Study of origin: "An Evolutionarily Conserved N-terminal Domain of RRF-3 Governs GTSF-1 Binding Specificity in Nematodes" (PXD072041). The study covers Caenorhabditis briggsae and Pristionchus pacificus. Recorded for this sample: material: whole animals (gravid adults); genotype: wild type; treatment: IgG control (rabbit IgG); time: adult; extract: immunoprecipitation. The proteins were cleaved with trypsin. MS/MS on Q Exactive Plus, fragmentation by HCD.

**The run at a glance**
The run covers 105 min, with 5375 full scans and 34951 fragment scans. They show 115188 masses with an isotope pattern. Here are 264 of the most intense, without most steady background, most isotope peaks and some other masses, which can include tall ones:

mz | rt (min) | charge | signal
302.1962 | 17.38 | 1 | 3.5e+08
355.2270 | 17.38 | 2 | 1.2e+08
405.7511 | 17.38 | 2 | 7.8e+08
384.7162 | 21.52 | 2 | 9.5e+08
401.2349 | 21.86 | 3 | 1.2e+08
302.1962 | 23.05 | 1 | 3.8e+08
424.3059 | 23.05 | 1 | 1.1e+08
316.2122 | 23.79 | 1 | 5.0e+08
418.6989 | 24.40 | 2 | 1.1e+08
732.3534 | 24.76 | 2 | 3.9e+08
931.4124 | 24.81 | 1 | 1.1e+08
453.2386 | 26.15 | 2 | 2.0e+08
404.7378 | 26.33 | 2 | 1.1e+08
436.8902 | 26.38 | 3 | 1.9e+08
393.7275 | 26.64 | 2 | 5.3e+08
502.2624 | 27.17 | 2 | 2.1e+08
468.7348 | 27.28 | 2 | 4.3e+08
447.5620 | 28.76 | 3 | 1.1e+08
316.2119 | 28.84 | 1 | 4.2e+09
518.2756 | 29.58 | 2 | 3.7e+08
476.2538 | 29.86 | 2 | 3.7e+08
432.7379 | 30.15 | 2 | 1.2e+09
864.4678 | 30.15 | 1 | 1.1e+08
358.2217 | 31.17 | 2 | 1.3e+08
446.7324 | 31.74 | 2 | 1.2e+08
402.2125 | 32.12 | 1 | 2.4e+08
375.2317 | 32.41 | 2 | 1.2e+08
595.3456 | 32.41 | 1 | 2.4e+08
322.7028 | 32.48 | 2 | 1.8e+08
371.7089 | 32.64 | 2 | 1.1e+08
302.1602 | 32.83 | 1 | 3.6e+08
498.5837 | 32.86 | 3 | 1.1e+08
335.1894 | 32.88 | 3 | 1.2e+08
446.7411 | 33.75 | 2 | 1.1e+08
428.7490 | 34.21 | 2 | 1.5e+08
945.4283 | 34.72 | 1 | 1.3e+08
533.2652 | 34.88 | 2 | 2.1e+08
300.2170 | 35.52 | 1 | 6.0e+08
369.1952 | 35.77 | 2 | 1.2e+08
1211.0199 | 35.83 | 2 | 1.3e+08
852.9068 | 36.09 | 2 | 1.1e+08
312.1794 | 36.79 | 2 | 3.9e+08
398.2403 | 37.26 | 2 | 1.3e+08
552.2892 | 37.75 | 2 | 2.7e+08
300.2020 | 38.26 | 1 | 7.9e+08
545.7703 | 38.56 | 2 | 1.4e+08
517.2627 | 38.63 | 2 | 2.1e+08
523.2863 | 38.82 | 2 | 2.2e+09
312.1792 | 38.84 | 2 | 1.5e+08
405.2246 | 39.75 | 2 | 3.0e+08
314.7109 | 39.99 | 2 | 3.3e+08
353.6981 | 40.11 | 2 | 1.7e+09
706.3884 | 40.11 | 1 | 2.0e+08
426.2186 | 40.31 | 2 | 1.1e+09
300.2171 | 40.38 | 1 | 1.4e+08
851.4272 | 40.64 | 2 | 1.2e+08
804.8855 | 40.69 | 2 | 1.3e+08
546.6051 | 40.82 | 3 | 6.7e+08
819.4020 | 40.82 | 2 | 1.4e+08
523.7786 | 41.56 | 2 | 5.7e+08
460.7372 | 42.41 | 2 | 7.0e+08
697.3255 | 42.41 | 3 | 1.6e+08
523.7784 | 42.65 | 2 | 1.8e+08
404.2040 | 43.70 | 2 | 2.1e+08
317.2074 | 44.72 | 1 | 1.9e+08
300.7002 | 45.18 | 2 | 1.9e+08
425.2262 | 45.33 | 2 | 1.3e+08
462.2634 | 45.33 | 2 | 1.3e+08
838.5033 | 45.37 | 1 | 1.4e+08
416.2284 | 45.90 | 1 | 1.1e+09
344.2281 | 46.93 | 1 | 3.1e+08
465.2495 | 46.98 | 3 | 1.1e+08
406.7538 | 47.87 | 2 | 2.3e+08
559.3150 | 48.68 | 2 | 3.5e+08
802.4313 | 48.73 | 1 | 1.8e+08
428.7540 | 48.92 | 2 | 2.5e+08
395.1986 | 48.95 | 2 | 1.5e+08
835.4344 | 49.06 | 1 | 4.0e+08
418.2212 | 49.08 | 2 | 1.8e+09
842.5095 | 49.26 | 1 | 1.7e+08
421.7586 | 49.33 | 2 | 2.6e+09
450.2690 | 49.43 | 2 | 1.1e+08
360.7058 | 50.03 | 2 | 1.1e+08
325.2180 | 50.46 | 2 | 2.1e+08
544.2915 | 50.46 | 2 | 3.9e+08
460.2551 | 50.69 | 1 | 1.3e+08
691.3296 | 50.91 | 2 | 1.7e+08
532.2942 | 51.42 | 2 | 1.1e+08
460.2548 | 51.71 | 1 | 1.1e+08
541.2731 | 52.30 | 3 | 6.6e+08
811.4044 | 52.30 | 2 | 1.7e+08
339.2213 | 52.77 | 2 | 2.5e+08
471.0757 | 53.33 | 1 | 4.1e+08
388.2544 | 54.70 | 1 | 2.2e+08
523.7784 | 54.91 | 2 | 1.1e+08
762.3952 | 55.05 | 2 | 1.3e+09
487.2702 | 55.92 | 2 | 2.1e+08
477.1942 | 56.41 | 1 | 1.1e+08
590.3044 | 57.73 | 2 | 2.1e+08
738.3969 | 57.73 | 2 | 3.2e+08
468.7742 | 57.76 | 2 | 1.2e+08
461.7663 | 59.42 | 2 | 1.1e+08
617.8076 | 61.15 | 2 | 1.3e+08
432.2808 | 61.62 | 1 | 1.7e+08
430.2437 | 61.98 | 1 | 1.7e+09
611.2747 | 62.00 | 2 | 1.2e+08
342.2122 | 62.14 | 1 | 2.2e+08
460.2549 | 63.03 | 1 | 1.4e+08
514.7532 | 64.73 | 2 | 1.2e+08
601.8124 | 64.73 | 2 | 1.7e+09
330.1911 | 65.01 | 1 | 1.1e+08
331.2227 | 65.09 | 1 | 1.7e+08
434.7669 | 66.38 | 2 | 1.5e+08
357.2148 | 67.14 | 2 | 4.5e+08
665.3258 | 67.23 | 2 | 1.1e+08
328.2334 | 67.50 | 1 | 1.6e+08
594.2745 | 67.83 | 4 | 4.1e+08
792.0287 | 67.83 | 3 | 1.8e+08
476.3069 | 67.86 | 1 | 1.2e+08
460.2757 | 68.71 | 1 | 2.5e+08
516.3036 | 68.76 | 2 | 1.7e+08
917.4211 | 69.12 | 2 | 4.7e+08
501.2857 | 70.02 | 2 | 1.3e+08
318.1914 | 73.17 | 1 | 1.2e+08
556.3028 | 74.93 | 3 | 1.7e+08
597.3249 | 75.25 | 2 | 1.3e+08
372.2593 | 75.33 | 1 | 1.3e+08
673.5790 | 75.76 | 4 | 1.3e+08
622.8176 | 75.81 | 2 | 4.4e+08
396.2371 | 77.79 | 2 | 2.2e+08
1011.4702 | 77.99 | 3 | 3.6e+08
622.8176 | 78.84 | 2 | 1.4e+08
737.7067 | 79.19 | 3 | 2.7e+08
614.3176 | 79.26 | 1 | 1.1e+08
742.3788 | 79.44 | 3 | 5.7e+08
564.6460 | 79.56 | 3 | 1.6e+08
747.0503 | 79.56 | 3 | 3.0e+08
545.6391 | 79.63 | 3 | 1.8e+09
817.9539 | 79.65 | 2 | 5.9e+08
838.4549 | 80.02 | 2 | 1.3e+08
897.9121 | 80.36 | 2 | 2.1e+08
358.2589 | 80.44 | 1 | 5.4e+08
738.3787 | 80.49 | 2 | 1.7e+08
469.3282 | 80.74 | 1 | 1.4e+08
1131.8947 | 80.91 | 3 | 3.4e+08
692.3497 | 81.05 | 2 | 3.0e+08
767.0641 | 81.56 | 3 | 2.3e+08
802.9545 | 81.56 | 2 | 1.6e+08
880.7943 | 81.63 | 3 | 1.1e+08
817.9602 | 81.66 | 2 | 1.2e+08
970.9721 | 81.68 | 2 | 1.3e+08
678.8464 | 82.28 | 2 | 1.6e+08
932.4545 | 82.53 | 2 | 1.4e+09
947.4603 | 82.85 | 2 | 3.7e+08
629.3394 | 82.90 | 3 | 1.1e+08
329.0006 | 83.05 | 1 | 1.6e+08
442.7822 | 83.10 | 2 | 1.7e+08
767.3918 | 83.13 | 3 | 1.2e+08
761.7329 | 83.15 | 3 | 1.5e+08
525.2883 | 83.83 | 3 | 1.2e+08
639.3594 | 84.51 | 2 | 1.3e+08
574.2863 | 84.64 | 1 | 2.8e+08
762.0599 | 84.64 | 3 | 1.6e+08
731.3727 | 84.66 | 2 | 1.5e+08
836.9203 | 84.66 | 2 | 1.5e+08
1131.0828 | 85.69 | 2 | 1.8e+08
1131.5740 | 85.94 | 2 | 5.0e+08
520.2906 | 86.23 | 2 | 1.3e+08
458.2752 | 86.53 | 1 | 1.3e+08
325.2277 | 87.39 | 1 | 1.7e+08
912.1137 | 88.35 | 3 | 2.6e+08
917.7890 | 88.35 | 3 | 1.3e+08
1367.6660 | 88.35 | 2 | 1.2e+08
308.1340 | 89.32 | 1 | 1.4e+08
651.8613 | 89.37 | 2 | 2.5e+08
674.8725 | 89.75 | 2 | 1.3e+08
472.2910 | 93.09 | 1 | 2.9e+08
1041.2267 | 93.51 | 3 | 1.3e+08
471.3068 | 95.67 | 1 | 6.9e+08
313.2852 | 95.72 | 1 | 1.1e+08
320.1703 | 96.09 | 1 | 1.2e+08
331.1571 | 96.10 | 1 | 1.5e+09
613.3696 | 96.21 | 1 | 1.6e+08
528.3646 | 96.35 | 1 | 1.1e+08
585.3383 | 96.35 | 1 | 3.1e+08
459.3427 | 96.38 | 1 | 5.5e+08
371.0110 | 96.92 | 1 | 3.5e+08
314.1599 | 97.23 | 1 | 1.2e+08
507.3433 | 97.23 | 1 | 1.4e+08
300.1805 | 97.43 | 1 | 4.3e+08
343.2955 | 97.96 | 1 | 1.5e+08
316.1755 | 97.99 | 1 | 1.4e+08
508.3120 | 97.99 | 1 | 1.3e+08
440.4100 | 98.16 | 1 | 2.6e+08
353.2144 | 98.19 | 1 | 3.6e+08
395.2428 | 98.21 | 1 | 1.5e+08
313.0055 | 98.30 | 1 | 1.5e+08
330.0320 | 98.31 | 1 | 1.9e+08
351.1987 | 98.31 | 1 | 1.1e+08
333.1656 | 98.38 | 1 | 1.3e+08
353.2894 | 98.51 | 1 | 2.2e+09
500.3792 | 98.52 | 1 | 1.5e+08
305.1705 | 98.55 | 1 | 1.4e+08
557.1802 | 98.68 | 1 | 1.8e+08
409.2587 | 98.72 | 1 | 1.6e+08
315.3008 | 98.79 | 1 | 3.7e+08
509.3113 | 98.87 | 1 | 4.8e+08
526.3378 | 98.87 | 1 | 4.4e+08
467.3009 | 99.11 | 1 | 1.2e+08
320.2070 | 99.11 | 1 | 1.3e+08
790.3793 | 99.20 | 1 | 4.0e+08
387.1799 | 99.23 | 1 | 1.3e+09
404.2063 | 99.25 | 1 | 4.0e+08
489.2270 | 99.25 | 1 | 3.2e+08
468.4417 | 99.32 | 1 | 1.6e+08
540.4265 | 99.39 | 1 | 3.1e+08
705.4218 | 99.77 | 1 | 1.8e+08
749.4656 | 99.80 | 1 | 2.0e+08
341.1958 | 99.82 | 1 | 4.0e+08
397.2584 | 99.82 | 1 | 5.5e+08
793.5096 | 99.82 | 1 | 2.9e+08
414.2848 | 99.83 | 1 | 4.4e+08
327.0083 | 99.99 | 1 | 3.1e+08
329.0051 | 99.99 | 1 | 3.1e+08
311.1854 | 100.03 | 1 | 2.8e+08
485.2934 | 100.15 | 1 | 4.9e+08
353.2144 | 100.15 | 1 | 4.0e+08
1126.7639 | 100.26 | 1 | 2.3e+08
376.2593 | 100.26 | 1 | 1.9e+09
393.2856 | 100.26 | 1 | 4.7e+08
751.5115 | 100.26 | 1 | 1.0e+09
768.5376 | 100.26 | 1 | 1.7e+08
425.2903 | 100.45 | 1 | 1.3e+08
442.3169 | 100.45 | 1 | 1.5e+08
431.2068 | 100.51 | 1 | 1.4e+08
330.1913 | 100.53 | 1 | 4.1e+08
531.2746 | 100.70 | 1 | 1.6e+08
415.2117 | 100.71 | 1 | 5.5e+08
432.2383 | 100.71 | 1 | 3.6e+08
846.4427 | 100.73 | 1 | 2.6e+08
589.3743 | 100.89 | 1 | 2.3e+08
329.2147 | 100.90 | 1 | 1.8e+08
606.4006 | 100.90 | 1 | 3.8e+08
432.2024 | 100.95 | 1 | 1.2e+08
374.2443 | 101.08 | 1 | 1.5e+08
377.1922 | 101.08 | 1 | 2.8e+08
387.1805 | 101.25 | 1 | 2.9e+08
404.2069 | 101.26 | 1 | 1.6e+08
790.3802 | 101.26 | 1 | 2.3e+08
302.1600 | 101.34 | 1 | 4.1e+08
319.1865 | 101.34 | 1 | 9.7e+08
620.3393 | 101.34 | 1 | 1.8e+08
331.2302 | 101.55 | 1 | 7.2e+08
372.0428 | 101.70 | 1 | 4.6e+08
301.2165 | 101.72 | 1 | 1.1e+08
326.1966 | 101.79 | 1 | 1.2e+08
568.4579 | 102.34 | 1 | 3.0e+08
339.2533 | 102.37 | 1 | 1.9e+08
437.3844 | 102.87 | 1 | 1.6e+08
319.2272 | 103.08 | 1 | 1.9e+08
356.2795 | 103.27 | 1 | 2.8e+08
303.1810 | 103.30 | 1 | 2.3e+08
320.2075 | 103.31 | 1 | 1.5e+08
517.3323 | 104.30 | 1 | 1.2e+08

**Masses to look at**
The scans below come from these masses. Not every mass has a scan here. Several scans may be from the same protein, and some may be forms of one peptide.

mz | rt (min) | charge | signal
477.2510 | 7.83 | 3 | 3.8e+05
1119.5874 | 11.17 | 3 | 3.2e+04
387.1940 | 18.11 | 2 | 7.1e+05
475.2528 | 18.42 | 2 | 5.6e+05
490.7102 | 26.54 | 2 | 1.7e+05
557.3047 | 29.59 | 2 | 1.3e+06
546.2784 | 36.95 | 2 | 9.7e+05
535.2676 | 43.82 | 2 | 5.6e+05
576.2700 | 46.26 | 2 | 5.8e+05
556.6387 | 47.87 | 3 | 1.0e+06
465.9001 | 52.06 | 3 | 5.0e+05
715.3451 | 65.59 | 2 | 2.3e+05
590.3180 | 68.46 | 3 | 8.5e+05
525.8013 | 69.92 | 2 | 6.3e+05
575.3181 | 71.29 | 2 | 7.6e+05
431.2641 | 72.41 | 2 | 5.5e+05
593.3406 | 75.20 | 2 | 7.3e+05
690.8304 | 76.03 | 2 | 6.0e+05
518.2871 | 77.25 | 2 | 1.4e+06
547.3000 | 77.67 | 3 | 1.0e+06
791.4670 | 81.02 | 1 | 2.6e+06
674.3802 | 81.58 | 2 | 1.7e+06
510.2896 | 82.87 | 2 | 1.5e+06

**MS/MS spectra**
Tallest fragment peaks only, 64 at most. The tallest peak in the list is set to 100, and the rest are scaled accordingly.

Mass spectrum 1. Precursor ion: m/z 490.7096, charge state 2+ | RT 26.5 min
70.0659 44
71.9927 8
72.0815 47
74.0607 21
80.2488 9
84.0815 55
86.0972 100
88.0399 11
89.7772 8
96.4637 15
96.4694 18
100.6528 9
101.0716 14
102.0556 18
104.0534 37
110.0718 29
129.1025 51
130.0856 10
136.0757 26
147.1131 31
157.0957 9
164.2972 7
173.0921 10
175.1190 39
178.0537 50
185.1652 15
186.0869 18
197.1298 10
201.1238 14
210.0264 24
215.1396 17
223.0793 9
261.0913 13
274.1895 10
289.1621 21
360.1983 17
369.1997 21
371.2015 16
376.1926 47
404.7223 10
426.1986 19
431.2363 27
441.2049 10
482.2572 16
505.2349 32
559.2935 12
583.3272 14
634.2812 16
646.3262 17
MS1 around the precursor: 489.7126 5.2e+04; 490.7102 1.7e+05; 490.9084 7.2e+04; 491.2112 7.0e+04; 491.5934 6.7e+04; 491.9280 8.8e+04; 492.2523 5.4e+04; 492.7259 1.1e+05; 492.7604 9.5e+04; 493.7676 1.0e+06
Annotated peaks: -
Candidate: no reliable match

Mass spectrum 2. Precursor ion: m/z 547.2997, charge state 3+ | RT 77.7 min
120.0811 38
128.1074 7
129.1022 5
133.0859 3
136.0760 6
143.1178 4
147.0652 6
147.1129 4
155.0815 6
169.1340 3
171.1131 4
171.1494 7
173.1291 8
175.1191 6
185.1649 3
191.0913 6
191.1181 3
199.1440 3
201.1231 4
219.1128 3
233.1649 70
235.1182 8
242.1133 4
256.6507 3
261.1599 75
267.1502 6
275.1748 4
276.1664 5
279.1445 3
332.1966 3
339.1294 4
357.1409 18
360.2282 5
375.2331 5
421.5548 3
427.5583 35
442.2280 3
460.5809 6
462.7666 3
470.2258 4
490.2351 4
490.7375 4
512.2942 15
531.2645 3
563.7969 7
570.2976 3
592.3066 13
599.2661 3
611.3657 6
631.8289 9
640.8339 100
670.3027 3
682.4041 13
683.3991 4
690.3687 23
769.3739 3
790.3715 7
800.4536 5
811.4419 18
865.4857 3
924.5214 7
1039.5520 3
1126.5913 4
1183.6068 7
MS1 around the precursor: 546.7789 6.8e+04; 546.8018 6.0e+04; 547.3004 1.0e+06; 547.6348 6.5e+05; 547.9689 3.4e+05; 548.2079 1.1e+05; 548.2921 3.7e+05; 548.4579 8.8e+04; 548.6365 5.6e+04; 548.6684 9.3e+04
Annotated peaks: 175.1191 is y1; 276.1664 is y2; 375.2331 is y3; 512.2942 is y4; 256.6507 is y4 2+; 611.3657 is y5; 682.4041 is y6; 811.4419 is y7; 924.5214 is y8; 462.7666 is y8 2+; 1039.5520 is y9; 1126.5913 is y10; 563.7969 is y10 2+; 1183.6068 is y11; 592.3066 is y11 2+; 640.8339 is y12 2+; 427.5583 is y12 3+; 690.3687 is y13 2+; 460.5809 is y13 3+; 261.1599 is b2; 360.2282 is b3; 631.8289 is y12-H2O 2+; 233.1649 is a2; 143.1178 is int(AV-CO); 155.0815 is int(PG); 171.1131 is int(AV); 173.1291 is int(VT-CO); 201.1231 is int(VT); 242.1133 is int(PGS); 357.1409 is int(PGSD); 470.2258 is int(PGSDI); 599.2661 is int(PGSDIE); 120.0811 is immonium F
Candidate: FIVPGSDIEAVHVTR [99%]
Source protein: AAA protein (WBGene00096996, A0A2A6BN05, Pristionchus pacificus)

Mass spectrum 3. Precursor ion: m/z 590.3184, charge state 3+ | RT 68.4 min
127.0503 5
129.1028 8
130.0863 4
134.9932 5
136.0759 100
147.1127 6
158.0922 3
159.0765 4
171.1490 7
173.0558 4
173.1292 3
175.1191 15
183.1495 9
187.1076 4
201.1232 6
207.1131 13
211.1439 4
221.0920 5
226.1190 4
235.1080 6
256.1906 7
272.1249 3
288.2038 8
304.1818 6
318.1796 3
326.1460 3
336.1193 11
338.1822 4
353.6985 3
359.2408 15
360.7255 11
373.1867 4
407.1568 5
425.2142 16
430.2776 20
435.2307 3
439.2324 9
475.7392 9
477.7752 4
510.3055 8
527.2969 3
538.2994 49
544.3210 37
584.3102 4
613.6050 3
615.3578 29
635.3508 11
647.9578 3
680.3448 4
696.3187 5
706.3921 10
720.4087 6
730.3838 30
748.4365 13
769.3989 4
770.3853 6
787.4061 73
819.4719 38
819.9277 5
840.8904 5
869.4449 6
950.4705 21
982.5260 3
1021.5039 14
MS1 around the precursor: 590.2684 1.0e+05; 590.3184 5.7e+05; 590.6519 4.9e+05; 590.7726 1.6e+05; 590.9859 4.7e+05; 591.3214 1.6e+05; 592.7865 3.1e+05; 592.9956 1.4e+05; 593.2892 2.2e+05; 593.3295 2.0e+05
Annotated peaks: 175.1191 is y1; 288.2038 is y2; 359.2408 is y3; 430.2776 is y4; 544.3210 is y5; 615.3578 is y6; 730.3838 is y7; 787.4061 is y8; 950.4705 is y9; 475.7392 is y9 2+; 1021.5039 is y10; 201.1232 is b2; 439.2324 is b4; 538.2994 is b5; 635.3508 is b6; 318.1796 is b6 2+; 748.4365 is b7; 819.4719 is b8; 158.0922 is y1-NH3; 527.2969 is y5-NH3; 769.3989 is y8-H2O; 770.3853 is y8-NH3; 173.1292 is a2; 510.3055 is a5; 584.3102 is p-H2O 3+; 173.0558 is int(GD); 183.1495 is int(PI-CO); 207.1131 is int(AY-CO); 211.1439 is int(PI); 221.0920 is int(YG); 235.1080 is int(AY); 326.1460 is int(STH); 336.1193 is int(YGD); 338.1822 is int(THV); 407.1568 is int(AYGD); 425.2142 is int(STHV); 136.0759 is immonium Y
Candidate: ISTHVPIAYGDANAALR [99%]
Source protein: Ubiquitin carboxyl-terminal hydrolase (WBGene00101378, A0A2A6BDF4, Pristionchus pacificus)

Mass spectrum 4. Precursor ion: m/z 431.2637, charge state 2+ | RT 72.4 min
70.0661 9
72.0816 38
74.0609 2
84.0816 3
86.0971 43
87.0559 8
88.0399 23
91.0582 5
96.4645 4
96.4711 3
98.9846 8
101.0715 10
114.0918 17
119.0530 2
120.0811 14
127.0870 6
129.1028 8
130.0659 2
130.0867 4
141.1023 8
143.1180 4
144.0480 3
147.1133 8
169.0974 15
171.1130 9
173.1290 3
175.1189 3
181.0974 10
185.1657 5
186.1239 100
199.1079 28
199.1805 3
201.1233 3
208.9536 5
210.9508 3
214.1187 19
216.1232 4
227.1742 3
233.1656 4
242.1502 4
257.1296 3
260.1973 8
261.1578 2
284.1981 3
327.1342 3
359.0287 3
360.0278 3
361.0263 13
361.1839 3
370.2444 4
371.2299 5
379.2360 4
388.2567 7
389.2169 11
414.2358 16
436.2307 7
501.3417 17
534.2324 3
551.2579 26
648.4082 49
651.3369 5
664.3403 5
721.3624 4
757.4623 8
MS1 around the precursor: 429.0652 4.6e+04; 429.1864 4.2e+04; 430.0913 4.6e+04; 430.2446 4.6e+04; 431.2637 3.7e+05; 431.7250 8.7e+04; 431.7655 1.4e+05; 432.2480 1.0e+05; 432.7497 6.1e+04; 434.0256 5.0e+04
Annotated peaks: 147.1133 is y1; 260.1973 is y2; 388.2567 is y3; 501.3417 is y4; 648.4082 is y5; 214.1187 is b2; 361.1839 is b3; 129.1028 is y1-H2O; 130.0867 is y1-NH3; 370.2444 is y3-H2O; 371.2299 is y3-NH3; 87.0559 is a1; 186.1239 is a2; 233.1656 is int(FL-CO); 242.1502 is int(LQ); 261.1578 is int(FL); 389.2169 is int(FLQ); 72.0816 is immonium V; 84.0816 is immonium K-NH3; 86.0971 is immonium L/I; 101.0715 is immonium Q; 120.0811 is immonium F
Candidate: NVFLQLK [98%]
Source protein: Ubiquitin carboxyl-terminal hydrolase (WBGene00101378, A0A2A6BDF4, Pristionchus pacificus)

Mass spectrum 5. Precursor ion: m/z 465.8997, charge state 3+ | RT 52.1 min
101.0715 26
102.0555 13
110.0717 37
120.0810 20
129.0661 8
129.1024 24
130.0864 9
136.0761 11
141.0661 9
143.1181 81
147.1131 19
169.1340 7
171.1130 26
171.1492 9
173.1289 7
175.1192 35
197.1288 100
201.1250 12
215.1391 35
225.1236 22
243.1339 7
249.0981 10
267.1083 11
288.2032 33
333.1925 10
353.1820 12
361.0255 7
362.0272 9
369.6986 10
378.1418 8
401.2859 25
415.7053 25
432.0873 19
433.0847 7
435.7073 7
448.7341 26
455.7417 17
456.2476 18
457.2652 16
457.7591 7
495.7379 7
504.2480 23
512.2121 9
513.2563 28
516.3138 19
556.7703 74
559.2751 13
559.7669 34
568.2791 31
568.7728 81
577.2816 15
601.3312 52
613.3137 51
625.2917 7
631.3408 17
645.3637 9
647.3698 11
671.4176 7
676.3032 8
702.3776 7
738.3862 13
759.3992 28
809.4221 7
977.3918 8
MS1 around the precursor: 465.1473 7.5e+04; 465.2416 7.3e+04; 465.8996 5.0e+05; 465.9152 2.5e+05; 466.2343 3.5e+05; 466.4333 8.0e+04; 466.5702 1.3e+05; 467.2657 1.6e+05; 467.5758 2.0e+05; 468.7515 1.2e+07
Annotated peaks: 175.1192 is y1; 288.2032 is y2; 401.2859 is y3; 516.3138 is y4; 631.3408 is y5; 702.3776 is y6; 759.3992 is y7; 448.7341 is y8 2+; 513.2563 is y9 2+; 577.2816 is y10 2+; 243.1339 is b2; 504.2480 is y9-H2O 2+; 568.2791 is y10-H2O 2+; 568.7728 is y10-NH3 2+; 225.1236 is b2-H2O; 353.1820 is b3-H2O; 676.3032 is b6-H2O; 977.3918 is b9-H2O; 102.0555 is a1; 215.1391 is a2; 101.0715 is immonium Q; 110.0717 is immonium H
Candidate: ELQEHGADDLLR [99%]
Source protein: Arp2/3 complex 34 kDa subunit (WBGene00304297, A0A8R1Z731, Pristionchus pacificus)

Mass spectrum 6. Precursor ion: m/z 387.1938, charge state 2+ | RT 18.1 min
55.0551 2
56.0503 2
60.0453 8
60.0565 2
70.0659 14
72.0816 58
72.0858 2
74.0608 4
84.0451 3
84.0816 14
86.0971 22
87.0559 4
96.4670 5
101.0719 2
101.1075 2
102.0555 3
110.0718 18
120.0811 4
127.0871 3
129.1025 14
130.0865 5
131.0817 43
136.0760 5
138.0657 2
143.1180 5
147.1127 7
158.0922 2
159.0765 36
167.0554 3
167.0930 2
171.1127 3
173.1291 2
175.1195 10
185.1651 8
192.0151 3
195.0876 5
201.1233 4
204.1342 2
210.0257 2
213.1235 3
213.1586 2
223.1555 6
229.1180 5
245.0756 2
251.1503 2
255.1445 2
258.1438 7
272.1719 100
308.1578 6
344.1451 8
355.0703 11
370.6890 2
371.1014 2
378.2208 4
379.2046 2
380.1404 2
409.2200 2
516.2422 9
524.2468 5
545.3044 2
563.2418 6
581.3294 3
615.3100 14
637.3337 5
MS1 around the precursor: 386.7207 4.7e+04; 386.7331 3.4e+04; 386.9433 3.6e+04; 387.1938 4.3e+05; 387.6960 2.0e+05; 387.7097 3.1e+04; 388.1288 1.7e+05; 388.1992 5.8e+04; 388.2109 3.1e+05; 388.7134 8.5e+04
Annotated peaks: 175.1195 is y1; 272.1719 is y2; 516.2422 is y4; 615.3100 is y5; 308.1578 is y5 2+; 159.0765 is b2; 258.1438 is b3; 158.0922 is y1-NH3; 255.1445 is y2-NH3; 60.0453 is a1; 131.0817 is a2; 143.1180 is int(AV-CO); 171.1127 is int(AV); 201.1233 is int(VE-CO); 229.1180 is int(VE); 245.0756 is int(ED); 344.1451 is int(VED); 70.0659 is immonium P; 72.0816 is immonium V; 84.0451 is immonium E-H2O; 102.0555 is immonium E
Candidate: SAVEDPR [65%] / something else [35%]
Source protein: Dihydrolipoyllysine-residue succinyltransferase component of 2-oxoglutarate dehydrogenase complex, mitochondrial (WBGene00272236, A0A2A6CR20, Pristionchus pacificus), if the peptide is right

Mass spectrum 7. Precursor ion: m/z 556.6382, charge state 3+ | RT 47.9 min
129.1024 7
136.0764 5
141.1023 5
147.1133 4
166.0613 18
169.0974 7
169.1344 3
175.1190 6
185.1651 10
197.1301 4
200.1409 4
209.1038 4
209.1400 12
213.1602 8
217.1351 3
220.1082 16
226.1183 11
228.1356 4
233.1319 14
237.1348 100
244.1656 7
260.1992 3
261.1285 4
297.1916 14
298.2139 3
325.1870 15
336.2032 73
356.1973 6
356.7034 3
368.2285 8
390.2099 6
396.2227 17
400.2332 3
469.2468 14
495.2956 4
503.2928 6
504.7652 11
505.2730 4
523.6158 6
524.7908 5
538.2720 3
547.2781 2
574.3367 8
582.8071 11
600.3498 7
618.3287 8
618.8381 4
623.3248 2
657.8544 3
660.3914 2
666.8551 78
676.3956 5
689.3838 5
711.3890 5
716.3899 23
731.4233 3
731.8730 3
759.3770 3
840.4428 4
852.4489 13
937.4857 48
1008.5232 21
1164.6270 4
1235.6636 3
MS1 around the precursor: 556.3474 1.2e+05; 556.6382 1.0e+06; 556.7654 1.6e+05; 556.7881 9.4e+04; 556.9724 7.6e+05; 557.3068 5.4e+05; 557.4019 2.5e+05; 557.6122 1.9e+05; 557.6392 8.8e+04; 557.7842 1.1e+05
Annotated peaks: 175.1190 is y1; 390.2099 is y4; 503.2928 is y5; 574.3367 is y6; 711.3890 is y7; 356.1973 is y7 2+; 937.4857 is y9; 469.2468 is y9 2+; 1008.5232 is y10; 504.7652 is y10 2+; 582.8071 is y12 2+; 618.3287 is y13 2+; 666.8551 is y14 2+; 716.3899 is y15 2+; 523.6158 is y16 3+; 237.1348 is b2; 336.2032 is b3; 731.4233 is b8; 657.8544 is y14-H2O 2+; 209.1400 is a2; 141.1023 is int(PA-CO); 169.0974 is int(PA); 169.1344 is int(VP-CO); 197.1301 is int(VP); 209.1038 is int(HA); 226.1183 is int(PAG); 228.1356 is int(AGV); 325.1870 is int(VPAG); 396.2227 is int(PAGVA)
Candidate: VHVPAGVAPEHAISGAR [99%]
Source protein: Dihydrolipoyllysine-residue succinyltransferase component of 2-oxoglutarate dehydrogenase complex, mitochondrial (WBGene00272236, A0A2A6CR20, Pristionchus pacificus)

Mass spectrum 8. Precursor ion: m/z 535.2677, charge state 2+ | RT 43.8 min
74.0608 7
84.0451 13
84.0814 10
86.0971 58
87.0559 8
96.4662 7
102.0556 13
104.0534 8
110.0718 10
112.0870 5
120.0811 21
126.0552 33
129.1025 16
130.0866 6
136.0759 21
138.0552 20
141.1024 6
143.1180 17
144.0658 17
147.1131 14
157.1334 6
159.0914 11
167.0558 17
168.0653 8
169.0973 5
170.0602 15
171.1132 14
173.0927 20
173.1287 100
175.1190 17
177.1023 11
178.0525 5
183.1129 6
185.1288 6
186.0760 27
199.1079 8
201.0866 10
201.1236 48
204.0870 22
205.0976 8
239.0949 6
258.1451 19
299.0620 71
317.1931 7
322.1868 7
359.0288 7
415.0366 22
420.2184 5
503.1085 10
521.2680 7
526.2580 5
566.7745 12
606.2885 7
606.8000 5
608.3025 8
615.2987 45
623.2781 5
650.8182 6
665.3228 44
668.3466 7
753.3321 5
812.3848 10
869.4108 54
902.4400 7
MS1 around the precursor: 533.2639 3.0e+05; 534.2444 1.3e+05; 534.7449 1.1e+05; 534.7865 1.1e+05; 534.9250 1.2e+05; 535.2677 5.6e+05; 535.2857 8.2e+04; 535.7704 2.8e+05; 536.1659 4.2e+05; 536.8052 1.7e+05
Annotated peaks: 175.1190 is y1; 420.2184 is y4; 521.2680 is y5; 608.3025 is y6; 665.3228 is y7; 812.3848 is y8; 869.4108 is y9; 201.1236 is b2; 258.1451 is b3; 183.1129 is b2-H2O; 173.1287 is a2; 526.2580 is p-H2O 2+; 74.0608 is immonium T; 86.0971 is immonium L/I; 112.0870 is immonium R-NH3; 120.0811 is immonium F
Candidate: SLGFGSTSGTR [99%]
Source protein: AAA protein (WBGene00096996, A0A2A6BN05, Pristionchus pacificus)

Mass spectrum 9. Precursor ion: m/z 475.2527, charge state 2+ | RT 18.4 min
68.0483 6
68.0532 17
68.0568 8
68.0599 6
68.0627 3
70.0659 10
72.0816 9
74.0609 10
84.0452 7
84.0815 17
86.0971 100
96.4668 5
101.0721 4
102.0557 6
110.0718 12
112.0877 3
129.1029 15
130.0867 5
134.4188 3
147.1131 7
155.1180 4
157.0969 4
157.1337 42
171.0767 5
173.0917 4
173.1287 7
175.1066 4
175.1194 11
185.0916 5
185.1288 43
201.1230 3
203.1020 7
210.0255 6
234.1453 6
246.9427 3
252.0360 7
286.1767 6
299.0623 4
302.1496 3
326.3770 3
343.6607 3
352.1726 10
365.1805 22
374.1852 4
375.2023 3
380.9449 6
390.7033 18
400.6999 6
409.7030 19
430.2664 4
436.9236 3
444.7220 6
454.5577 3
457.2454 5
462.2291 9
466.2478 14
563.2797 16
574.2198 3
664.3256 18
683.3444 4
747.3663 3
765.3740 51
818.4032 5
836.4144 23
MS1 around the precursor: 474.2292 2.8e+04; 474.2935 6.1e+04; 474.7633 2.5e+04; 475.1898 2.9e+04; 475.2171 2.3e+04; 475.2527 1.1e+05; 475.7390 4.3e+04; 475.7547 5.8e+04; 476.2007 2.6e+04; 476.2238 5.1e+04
Annotated peaks: 175.1194 is y1; 375.2023 is y3; 462.2291 is y4; 563.2797 is y5; 664.3256 is y6; 765.3740 is y7; 836.4144 is y8; 185.1288 is b2; 286.1767 is b3; 747.3663 is y7-H2O; 374.1852 is y7-H2O 2+; 818.4032 is y8-H2O; 409.7030 is y8-H2O 2+; 157.1337 is a2; 466.2478 is p-H2O 2+; 173.0917 is int(AT); 175.1066 is int(TT-CO); 185.0916 is int(TT-H2O); 203.1020 is int(TT); 74.0609 is immonium T; 84.0452 is immonium E-H2O; 86.0971 is immonium L/I; 102.0557 is immonium E; 112.0877 is immonium R-NH3
Candidate: IATTTSAER [99%]
Source protein: Ubiquitin carboxyl-terminal hydrolase (WBGene00101378, A0A2A6BDF4, Pristionchus pacificus)

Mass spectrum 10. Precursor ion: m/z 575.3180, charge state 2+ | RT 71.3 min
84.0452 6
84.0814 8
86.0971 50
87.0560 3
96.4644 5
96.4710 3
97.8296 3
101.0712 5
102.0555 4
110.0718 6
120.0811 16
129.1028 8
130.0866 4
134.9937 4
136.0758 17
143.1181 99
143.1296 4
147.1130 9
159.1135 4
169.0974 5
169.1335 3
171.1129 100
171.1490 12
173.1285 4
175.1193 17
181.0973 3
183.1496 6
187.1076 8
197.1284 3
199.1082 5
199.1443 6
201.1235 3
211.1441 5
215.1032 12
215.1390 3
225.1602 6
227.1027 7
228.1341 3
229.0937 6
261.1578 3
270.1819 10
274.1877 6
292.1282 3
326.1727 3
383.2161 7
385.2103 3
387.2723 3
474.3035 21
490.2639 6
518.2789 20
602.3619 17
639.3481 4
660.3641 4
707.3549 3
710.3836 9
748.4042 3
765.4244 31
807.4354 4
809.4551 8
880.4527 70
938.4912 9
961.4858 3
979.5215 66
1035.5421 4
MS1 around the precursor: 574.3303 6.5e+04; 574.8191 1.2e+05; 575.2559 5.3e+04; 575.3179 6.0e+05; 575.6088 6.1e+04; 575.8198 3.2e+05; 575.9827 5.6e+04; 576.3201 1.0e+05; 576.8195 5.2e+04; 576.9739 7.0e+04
Annotated peaks: 175.1193 is y1; 274.1877 is y2; 387.2723 is y3; 474.3035 is y4; 602.3619 is y5; 765.4244 is y6; 383.2161 is y6 2+; 880.4527 is y7; 979.5215 is y8; 490.2639 is y8 2+; 171.1129 is b2; 270.1819 is b3; 385.2103 is b4; 748.4042 is y6-NH3; 143.1181 is a2; 171.1490 is int(VV-CO); 173.1285 is int(SL-CO); 187.1076 is int(VD-CO); 199.1443 is int(VV); 201.1235 is int(SL); 215.1032 is int(VD); 292.1282 is int(YQ); 84.0452 is immonium Q-NH3; 86.0971 is immonium L/I; 101.0712 is immonium Q; 136.0758 is immonium Y
Candidate: AVVDYQSLVR [99%]
Source protein: S-adenosylmethionine synthetase N-terminal domain-containing protein (WBGene00274492, A0A2A6CX20, Pristionchus pacificus)

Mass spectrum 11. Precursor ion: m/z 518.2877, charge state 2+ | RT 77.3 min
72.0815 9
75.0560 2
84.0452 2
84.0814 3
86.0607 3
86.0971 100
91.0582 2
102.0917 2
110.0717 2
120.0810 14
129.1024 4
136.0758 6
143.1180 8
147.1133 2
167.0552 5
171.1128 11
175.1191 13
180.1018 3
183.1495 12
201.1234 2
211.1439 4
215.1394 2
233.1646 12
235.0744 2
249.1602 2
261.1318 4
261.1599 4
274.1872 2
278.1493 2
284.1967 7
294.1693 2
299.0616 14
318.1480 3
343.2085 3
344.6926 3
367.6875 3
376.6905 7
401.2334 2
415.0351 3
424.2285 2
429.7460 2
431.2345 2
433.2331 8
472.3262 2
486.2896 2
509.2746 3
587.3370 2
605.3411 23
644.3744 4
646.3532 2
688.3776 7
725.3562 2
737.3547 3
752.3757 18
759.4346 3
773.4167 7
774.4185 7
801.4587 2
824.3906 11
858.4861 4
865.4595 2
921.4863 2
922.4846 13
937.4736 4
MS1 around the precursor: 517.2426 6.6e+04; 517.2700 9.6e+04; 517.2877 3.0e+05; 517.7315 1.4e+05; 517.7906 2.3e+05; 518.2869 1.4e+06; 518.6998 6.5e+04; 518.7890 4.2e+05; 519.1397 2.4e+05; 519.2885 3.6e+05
Annotated peaks: 175.1191 is y1; 274.1872 is y2; 605.3411 is y5; 752.3757 is y6; 376.6905 is y6 2+; 865.4595 is y7; 433.2331 is y7 2+; 922.4846 is y8; 171.1128 is b2; 284.1967 is b3; 431.2345 is b4; 294.1693 is y5-H2O 2+; 688.3776 is y6-CH4SO; 344.6926 is y6-CH4SO 2+; 367.6875 is y6-H2O 2+; 801.4587 is y7-CH4SO; 401.2334 is y7-CH4SO 2+; 424.2285 is y7-H2O 2+; 858.4861 is y8-CH4SO; 143.1180 is a2; 486.2896 is p-CH4SO 2+; 235.0744 is int(M[Oxidation]S); 318.1480 is int(GLM[Oxidation]); 72.0815 is immonium V; 86.0971 is immonium L/I; 120.0810 is immonium F
Candidate: LGLM[Oxidation]SPFVR [99%]
Source protein: Dihydrolipoyllysine-residue succinyltransferase component of 2-oxoglutarate dehydrogenase complex, mitochondrial (WBGene00272236, A0A2A6CR20, Pristionchus pacificus)

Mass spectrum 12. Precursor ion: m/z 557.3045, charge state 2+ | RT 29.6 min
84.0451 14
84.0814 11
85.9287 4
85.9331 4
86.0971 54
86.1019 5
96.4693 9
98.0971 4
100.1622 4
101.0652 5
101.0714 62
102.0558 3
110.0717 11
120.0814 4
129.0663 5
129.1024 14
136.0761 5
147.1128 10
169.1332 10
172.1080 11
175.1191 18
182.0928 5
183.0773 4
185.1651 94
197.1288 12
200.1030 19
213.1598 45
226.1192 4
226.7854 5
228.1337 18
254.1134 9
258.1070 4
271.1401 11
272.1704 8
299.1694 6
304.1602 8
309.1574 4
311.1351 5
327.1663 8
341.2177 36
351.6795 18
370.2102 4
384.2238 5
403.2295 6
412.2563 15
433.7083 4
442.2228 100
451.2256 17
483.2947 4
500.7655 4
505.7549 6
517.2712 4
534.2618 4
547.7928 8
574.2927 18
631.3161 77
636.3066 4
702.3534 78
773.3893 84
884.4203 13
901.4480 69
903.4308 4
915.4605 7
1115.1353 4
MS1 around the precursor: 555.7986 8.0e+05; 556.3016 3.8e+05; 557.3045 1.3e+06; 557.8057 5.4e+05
Annotated peaks: 175.1191 is y1; 304.1602 is y2; 403.2295 is y3; 517.2712 is y4; 574.2927 is y5; 631.3161 is y6; 702.3534 is y7; 351.6795 is y7 2+; 773.3893 is y8; 901.4480 is y9; 451.2256 is y9 2+; 500.7655 is y10 2+; 213.1598 is b2; 341.2177 is b3; 412.2563 is b4; 483.2947 is b5; 884.4203 is y9-NH3; 442.2228 is y9-H2O 2+; 185.1651 is a2; 129.0663 is int(AG); 172.1080 is int(QA-CO); 200.1030 is int(QA); 228.1337 is int(VQ); 271.1401 is int(QAA); 299.1694 is int(VQA); 370.2102 is int(VQAA); 84.0451 is immonium E-H2O; 86.0971 is immonium L/I; 101.0714 is immonium Q; 102.0558 is immonium E
Candidate: LVQAAGGNVER [99%]
Source protein: AAA protein (WBGene00096996, A0A2A6BN05, Pristionchus pacificus)

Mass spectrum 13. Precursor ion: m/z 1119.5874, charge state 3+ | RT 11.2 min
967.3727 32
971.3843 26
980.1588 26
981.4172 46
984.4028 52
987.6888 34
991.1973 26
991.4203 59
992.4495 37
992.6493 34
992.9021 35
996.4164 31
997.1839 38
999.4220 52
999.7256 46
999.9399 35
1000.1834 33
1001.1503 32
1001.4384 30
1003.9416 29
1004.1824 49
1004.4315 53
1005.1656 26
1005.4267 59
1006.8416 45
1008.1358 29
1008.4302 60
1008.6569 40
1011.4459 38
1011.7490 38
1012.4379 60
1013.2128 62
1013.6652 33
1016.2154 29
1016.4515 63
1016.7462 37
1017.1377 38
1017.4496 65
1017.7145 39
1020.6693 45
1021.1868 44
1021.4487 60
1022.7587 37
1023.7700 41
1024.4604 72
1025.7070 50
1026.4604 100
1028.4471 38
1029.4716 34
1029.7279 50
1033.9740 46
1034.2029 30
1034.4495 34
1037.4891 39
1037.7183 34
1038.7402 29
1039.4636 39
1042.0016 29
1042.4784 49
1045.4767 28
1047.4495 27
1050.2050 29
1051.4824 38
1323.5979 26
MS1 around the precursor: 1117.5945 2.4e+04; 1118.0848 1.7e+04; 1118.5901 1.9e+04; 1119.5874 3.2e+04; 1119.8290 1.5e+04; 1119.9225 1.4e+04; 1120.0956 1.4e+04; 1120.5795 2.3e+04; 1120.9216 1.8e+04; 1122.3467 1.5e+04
Annotated peaks: -
Candidate: unknown

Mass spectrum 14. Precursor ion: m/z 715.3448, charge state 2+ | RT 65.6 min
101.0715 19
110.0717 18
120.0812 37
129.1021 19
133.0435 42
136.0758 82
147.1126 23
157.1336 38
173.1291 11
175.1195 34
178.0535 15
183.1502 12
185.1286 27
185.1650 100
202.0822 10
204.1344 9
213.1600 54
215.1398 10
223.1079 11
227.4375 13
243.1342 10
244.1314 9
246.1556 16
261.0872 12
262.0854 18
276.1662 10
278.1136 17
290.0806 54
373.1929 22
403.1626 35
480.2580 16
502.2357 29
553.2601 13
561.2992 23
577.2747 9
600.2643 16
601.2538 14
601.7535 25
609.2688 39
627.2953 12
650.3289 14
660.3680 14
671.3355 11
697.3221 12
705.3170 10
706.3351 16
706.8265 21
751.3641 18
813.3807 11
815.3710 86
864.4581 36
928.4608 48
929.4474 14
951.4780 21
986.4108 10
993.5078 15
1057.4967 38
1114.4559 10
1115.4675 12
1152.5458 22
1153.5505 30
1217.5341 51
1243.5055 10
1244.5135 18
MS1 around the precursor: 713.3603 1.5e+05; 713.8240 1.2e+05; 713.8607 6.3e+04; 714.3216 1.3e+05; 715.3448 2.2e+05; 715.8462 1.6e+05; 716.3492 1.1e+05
Annotated peaks: 175.1195 is y1; 276.1662 is y2; 480.2580 is y4; 627.2953 is y5; 815.3710 is y7; 928.4608 is y8; 1057.4967 is y9; 1217.5341 is y10; 609.2688 is y10 2+; 213.1600 is b2; 373.1929 is b3; 502.2357 is b4; 650.3289 is y6-CH4SO; 864.4581 is y8-CH4SO; 993.5078 is y9-CH4SO; 577.2747 is y10-CH4SO 2+; 600.2643 is y10-H2O 2+; 185.1650 is a2; 706.3351 is p-H2O 2+; 706.8265 is p-NH3 2+; 215.1398 is int(LT); 243.1342 is int(EL); 262.0854 is int(C[Carbamidomethyl]E-CO); 290.0806 is int(C[Carbamidomethyl]E); 403.1626 is int(C[Carbamidomethyl]EL); 120.0812 is immonium F; 133.0435 is immonium C(cam)
Candidate: IVC[Carbamidomethyl]ELTSM[Oxidation]GFTR [99%]
Source protein: Ubiquitin carboxyl-terminal hydrolase (WBGene00101378, A0A2A6BDF4, Pristionchus pacificus)

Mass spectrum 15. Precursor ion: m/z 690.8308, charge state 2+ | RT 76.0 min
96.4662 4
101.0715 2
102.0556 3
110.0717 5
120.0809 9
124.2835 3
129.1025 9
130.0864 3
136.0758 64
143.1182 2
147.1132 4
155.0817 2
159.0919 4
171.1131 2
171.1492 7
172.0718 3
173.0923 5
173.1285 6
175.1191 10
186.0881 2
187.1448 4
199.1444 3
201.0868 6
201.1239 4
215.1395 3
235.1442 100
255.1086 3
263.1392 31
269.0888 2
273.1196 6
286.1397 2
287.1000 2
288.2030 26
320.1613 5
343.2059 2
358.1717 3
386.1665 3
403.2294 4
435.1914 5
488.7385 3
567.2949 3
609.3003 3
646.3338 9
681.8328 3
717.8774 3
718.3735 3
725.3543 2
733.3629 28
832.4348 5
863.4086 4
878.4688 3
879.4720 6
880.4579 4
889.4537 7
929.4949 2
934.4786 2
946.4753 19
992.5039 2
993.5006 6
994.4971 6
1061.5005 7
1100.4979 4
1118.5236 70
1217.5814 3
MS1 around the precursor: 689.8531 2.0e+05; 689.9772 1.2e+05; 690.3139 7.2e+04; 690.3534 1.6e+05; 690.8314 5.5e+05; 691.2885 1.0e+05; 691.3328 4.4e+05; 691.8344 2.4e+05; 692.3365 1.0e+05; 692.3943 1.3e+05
Annotated peaks: 175.1191 is y1; 288.2030 is y2; 403.2294 is y3; 646.3338 is y5; 733.3629 is y6; 832.4348 is y7; 889.4537 is y8; 946.4753 is y9; 1061.5005 is y10; 1118.5236 is y11; 1217.5814 is y12; 609.3003 is y12 2+; 263.1392 is b2; 320.1613 is b3; 435.1914 is b4; 235.1442 is a2; 681.8328 is p-H2O 2+; 287.1000 is int(GDGG); 136.0758 is immonium Y; 159.0919 is immonium W
Candidate: YVGDGGVSGWDLR [99%]
Source protein: Dolichol-phosphate mannosyltransferase subunit 1 (WBGene00091144, A0A2A6BI69, Pristionchus pacificus)

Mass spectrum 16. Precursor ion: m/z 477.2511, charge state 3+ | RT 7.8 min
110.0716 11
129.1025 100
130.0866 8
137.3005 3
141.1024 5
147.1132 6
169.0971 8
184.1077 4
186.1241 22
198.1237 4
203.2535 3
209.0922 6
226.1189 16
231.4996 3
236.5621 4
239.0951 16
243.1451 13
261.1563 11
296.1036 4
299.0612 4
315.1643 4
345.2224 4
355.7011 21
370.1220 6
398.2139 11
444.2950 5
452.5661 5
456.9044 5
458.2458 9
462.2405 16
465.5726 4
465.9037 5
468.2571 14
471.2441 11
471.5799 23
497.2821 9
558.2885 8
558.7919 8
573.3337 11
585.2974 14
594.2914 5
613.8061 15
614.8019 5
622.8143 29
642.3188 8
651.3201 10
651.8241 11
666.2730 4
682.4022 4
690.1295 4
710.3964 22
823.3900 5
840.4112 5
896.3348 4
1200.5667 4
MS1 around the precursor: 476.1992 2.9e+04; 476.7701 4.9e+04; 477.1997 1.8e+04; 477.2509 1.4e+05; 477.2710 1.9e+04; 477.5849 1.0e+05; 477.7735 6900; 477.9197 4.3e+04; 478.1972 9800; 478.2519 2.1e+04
Annotated peaks: -
Candidate: none found

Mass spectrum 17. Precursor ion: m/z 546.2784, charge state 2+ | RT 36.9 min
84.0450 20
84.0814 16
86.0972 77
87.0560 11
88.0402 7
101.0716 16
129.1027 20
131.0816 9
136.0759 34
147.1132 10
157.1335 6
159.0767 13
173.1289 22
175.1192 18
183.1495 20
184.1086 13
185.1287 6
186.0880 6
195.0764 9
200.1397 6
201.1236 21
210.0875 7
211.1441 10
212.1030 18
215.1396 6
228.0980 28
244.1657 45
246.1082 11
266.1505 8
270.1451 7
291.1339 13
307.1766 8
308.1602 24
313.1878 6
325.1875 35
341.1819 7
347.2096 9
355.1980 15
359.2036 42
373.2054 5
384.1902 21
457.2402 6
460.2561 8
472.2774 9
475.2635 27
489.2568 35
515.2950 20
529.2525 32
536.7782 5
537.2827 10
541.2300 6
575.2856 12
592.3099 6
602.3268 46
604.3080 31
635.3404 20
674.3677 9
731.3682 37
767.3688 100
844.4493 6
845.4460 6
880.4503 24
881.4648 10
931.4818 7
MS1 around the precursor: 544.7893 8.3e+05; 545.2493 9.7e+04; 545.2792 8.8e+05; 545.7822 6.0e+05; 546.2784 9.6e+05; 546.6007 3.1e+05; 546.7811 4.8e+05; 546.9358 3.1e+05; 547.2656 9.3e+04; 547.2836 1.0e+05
Annotated peaks: 175.1192 is y1; 475.2635 is y4; 604.3080 is y5; 767.3688 is y6; 384.1902 is y6 2+; 880.4503 is y7; 489.2568 is y8 2+; 212.1030 is b2; 325.1875 is b3; 195.0764 is b2-NH3; 307.1766 is b3-H2O; 308.1602 is b3-NH3; 87.0560 is a1; 184.1086 is a2; 183.1495 is int(PI-CO); 211.1441 is int(PI); 84.0450 is immonium E-H2O; 86.0972 is immonium L/I; 101.0716 is immonium Q; 136.0759 is immonium Y
Candidate: NPIYEQTAR [99%]
Source protein: S-adenosylmethionine synthetase N-terminal domain-containing protein (WBGene00274492, A0A2A6CX20, Pristionchus pacificus)

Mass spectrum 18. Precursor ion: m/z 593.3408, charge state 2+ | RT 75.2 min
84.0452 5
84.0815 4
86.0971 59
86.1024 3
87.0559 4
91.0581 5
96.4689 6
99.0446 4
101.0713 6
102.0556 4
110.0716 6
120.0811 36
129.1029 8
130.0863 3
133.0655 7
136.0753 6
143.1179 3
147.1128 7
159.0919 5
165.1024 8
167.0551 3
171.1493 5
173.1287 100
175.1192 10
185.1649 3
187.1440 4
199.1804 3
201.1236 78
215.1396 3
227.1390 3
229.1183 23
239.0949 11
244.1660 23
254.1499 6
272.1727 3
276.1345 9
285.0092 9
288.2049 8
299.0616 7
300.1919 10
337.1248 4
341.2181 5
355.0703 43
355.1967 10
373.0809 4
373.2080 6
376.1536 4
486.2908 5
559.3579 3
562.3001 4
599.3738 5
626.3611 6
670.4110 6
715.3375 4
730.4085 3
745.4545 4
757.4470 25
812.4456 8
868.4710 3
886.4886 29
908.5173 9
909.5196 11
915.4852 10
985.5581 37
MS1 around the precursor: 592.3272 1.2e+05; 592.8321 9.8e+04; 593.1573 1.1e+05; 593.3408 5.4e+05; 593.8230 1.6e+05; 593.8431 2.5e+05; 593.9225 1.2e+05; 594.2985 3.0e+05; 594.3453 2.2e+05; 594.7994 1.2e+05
Annotated peaks: 147.1128 is y1; 244.1660 is y2; 373.2080 is y3; 486.2908 is y4; 599.3738 is y5; 670.4110 is y6; 757.4470 is y7; 886.4886 is y8; 985.5581 is y9; 201.1236 is b2; 300.1919 is b3; 129.1029 is y1-H2O; 130.0863 is y1-NH3; 227.1390 is y2-NH3; 355.1967 is y3-H2O; 868.4710 is y8-H2O; 173.1287 is a2; 229.1183 is int(VE); 84.0452 is immonium E-H2O; 84.0815 is immonium K-NH3; 86.0971 is immonium L/I; 102.0556 is immonium E
Candidate: SIVESALLEPK [99%]
Source protein: AAA protein (WBGene00096996, A0A2A6BN05, Pristionchus pacificus)

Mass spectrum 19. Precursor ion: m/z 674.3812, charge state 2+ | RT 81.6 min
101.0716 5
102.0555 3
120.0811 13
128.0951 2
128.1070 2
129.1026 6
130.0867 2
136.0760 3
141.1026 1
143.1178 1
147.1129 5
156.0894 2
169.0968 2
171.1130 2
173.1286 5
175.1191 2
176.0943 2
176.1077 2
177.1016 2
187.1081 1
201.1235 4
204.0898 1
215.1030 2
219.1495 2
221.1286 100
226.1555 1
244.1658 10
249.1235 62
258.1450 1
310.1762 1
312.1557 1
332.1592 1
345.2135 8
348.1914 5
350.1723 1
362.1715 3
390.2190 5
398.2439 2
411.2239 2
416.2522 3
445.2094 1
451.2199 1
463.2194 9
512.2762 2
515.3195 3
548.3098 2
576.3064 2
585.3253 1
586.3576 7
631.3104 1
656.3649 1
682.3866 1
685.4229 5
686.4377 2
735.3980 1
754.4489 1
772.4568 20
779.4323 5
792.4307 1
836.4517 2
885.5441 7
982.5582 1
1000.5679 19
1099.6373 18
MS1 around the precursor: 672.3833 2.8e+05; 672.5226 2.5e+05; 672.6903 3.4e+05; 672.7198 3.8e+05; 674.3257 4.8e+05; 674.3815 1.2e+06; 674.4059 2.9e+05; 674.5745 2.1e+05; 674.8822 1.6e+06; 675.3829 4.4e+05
Annotated peaks: 147.1129 is y1; 244.1658 is y2; 345.2135 is y3; 416.2522 is y4; 515.3195 is y5; 586.3576 is y6; 685.4229 is y7; 772.4568 is y8; 885.5441 is y9; 1000.5679 is y10; 1099.6373 is y11; 249.1235 is b2; 348.1914 is b3; 463.2194 is b4; 576.3064 is b5; 129.1026 is y1-H2O; 130.0867 is y1-NH3; 226.1555 is y2-H2O; 398.2439 is y4-H2O; 754.4489 is y8-H2O; 982.5582 is y10-H2O; 445.2094 is b4-H2O; 221.1286 is a2; 548.3098 is a5; 143.1178 is int(VA-CO); 169.0968 is int(SV-H2O); 171.1130 is int(VA); 173.1286 is int(IS-CO); 187.1081 is int(SV); 201.1235 is int(IS); 215.1030 is int(VD); 258.1450 is int(SVA); 362.1715 is int(FVD); 120.0811 is immonium F
Candidate: TFVDISVAVATPK [99%]
Source protein: Dihydrolipoyllysine-residue succinyltransferase component of 2-oxoglutarate dehydrogenase complex, mitochondrial (WBGene00272236, A0A2A6CR20, Pristionchus pacificus)

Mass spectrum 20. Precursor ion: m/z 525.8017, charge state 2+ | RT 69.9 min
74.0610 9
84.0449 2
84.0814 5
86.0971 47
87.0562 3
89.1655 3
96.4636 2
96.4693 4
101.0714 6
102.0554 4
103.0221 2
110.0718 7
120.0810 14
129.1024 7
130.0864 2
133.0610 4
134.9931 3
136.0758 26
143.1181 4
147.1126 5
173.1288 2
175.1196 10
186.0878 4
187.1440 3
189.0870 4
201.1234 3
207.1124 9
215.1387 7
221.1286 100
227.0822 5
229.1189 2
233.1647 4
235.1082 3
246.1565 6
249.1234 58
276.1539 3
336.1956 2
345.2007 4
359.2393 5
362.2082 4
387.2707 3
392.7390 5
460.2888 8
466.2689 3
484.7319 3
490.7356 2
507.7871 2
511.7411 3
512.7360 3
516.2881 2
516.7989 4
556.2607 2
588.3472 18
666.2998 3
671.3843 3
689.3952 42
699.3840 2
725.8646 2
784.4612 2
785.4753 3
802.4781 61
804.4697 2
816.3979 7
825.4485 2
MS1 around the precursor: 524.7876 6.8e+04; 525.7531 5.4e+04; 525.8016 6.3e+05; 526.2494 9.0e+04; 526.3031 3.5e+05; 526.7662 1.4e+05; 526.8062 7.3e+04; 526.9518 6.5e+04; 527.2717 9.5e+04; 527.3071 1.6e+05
Annotated peaks: 175.1196 is y1; 246.1565 is y2; 359.2393 is y3; 460.2888 is y4; 588.3472 is y5; 689.3952 is y6; 345.2007 is y6 2+; 802.4781 is y7; 249.1234 is b2; 362.2082 is b3; 671.3843 is y6-H2O; 336.1956 is y6-H2O 2+; 784.4612 is y7-H2O; 392.7390 is y7-H2O 2+; 466.2689 is y8-H2O 2+; 74.0610 is a1; 221.1286 is a2; 516.7989 is p-H2O 2+; 187.1440 is int(LT-CO); 215.1387 is int(LT); 84.0449 is immonium Q-NH3; 86.0971 is immonium L/I; 101.0714 is immonium Q; 120.0810 is immonium F
Candidate: TFLTQTLAR [99%]
Source protein: AAA protein (WBGene00096996, A0A2A6BN05, Pristionchus pacificus)

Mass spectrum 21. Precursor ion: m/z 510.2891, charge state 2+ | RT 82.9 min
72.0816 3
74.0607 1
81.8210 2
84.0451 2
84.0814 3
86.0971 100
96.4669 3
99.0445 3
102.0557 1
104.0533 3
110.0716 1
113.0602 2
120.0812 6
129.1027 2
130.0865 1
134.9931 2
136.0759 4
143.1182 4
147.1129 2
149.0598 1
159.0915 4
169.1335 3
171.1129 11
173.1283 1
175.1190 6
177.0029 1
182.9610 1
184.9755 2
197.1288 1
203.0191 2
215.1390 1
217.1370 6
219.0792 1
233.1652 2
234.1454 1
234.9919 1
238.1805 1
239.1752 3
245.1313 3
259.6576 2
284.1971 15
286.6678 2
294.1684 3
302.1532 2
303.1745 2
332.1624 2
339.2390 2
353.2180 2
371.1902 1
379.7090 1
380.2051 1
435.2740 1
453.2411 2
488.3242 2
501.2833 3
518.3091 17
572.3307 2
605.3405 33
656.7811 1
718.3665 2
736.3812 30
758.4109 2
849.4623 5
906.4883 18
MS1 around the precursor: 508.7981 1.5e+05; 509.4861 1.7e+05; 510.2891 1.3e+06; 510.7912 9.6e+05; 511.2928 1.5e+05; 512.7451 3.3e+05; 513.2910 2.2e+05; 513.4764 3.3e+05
Relative to scan 11, this peptide measures about 16.00 Da lighter. Shared peaks include scan 11's b2, b3, y1 and y5. Shifted by that mass: that scan's y6 to 736.3812, y7 to 849.4623, y8 to 906.4883.
Annotated peaks: 175.1190 is y1; 518.3091 is y4; 259.6576 is y4 2+; 605.3405 is y5; 303.1745 is y5 2+; 736.3812 is y6; 849.4623 is y7; 906.4883 is y8; 171.1129 is b2; 284.1971 is b3; 294.1684 is y5-H2O 2+; 718.3665 is y6-H2O; 143.1182 is a2; 501.2833 is p-H2O 2+; 217.1370 is int(LM-CO); 219.0792 is int(MS); 245.1313 is int(LM); 302.1532 is int(GLM); 332.1624 is int(LMS); 72.0816 is immonium V; 86.0971 is immonium L/I; 104.0533 is immonium M; 120.0812 is immonium F
Candidate: LGLMSPFVR [99%]
Source protein: Dihydrolipoyllysine-residue succinyltransferase component of 2-oxoglutarate dehydrogenase complex, mitochondrial (WBGene00272236, A0A2A6CR20, Pristionchus pacificus)

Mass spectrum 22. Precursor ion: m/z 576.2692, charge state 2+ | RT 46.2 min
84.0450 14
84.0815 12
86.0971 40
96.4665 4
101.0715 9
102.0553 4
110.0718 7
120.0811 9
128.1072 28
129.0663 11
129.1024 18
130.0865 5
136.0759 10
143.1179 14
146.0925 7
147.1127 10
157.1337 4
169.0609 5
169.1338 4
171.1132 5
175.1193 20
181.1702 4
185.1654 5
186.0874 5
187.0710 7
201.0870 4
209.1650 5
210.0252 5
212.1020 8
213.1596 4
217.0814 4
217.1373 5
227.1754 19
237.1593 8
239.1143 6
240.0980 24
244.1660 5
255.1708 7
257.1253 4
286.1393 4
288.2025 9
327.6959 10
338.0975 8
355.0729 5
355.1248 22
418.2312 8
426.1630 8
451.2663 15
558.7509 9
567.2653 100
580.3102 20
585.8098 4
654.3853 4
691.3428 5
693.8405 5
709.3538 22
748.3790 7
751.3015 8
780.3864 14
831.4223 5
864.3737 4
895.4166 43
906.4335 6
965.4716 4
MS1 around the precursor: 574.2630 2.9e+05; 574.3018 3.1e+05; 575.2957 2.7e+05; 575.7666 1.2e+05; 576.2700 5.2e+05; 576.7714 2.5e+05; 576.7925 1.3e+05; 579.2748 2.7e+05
Annotated peaks: 175.1193 is y1; 288.2025 is y2; 451.2663 is y3; 580.3102 is y4; 709.3538 is y5; 780.3864 is y6; 895.4166 is y7; 257.1253 is b2; 691.3428 is y5-H2O; 239.1143 is b2-H2O; 240.0980 is b2-NH3; 355.1248 is b3-NH3; 426.1630 is b4-NH3; 101.0715 is a1; 567.2653 is p-H2O 2+; 187.0710 is int(DA); 201.0870 is int(AE); 84.0450 is immonium E-H2O; 86.0971 is immonium L/I; 102.0553 is immonium E; 136.0759 is immonium Y
Candidate: QQDAEEYLR [99%]
Source protein: Ubiquitin carboxyl-terminal hydrolase (WBGene00101378, A0A2A6BDF4, Pristionchus pacificus)

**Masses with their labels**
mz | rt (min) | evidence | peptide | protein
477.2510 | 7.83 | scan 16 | no label | -
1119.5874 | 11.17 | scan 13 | no label | -
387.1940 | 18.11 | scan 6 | SAVEDPR (uncertain) | Dihydrolipoyllysine-residue succinyltransferase component of 2-oxoglutarate dehydrogenase complex, mitochondrial (A0A2A6CR20), if the peptide is right
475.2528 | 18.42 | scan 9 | IATTTSAER | Ubiquitin carboxyl-terminal hydrolase (A0A2A6BDF4)
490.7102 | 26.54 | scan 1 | no label | -
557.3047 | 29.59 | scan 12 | LVQAAGGNVER | AAA protein (A0A2A6BN05)
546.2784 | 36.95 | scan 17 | NPIYEQTAR | S-adenosylmethionine synthetase N-terminal domain-containing protein (A0A2A6CX20)
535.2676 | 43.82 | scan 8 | SLGFGSTSGTR | AAA protein (A0A2A6BN05)
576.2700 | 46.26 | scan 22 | QQDAEEYLR | Ubiquitin carboxyl-terminal hydrolase (A0A2A6BDF4)
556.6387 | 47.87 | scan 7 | VHVPAGVAPEHAISGAR | Dihydrolipoyllysine-residue succinyltransferase component of 2-oxoglutarate dehydrogenase complex, mitochondrial (A0A2A6CR20)
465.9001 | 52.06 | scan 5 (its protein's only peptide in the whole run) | ELQEHGADDLLR | Arp2/3 complex 34 kDa subunit (A0A8R1Z731) (rests on one peptide)
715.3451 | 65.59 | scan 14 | IVC[Carbamidomethyl]ELTSM[Oxidation]GFTR | Ubiquitin carboxyl-terminal hydrolase (A0A2A6BDF4)
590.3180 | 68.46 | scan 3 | ISTHVPIAYGDANAALR | Ubiquitin carboxyl-terminal hydrolase (A0A2A6BDF4)
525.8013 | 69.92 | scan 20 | TFLTQTLAR | AAA protein (A0A2A6BN05)
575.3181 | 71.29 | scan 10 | AVVDYQSLVR | S-adenosylmethionine synthetase N-terminal domain-containing protein (A0A2A6CX20)
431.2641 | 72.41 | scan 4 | NVFLQLK | Ubiquitin carboxyl-terminal hydrolase (A0A2A6BDF4)
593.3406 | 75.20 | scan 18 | SIVESALLEPK | AAA protein (A0A2A6BN05)
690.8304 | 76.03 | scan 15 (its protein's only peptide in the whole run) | YVGDGGVSGWDLR | Dolichol-phosphate mannosyltransferase subunit 1 (A0A2A6BI69) (rests on one peptide)
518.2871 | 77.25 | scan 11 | LGLM[Oxidation]SPFVR | Dihydrolipoyllysine-residue succinyltransferase component of 2-oxoglutarate dehydrogenase complex, mitochondrial (A0A2A6CR20)
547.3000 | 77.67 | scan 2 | FIVPGSDIEAVHVTR | AAA protein (A0A2A6BN05)
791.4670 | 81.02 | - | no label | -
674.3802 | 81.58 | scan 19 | TFVDISVAVATPK | Dihydrolipoyllysine-residue succinyltransferase component of 2-oxoglutarate dehydrogenase complex, mitochondrial (A0A2A6CR20)
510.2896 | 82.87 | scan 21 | LGLMSPFVR | Dihydrolipoyllysine-residue succinyltransferase component of 2-oxoglutarate dehydrogenase complex, mitochondrial (A0A2A6CR20)

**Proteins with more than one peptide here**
- Scans 2, 8, 12, 18 and 20: 5 peptides of AAA protein (WBGene00096996, A0A2A6BN05, Pristionchus pacificus). These scans cover residues 236-244, 275-285, 377-387 and 493-518 of its 541 residues.
- Scans 3, 4, 9, 14 and 22: 5 peptides of Ubiquitin carboxyl-terminal hydrolase (WBGene00101378, A0A2A6BDF4, Pristionchus pacificus). These scans cover residues 84-90, 156-164, 434-442, 448-464 and 608-619 of its 785 residues.
- Scans 7, 11, 19 and 21: 3 peptides of Dihydrolipoyllysine-residue succinyltransferase component of 2-oxoglutarate dehydrogenase complex, mitochondrial (WBGene00272236, A0A2A6CR20, Pristionchus pacificus). These scans cover residues 223-239, 297-305 and 330-342 of its 470 residues. Scan 6 may belong here too.
- Scans 10 and 17: 2 peptides of S-adenosylmethionine synthetase N-terminal domain-containing protein (WBGene00274492, A0A2A6CX20, Pristionchus pacificus). These scans cover residues 66-75 and 137-145 of its 186 residues.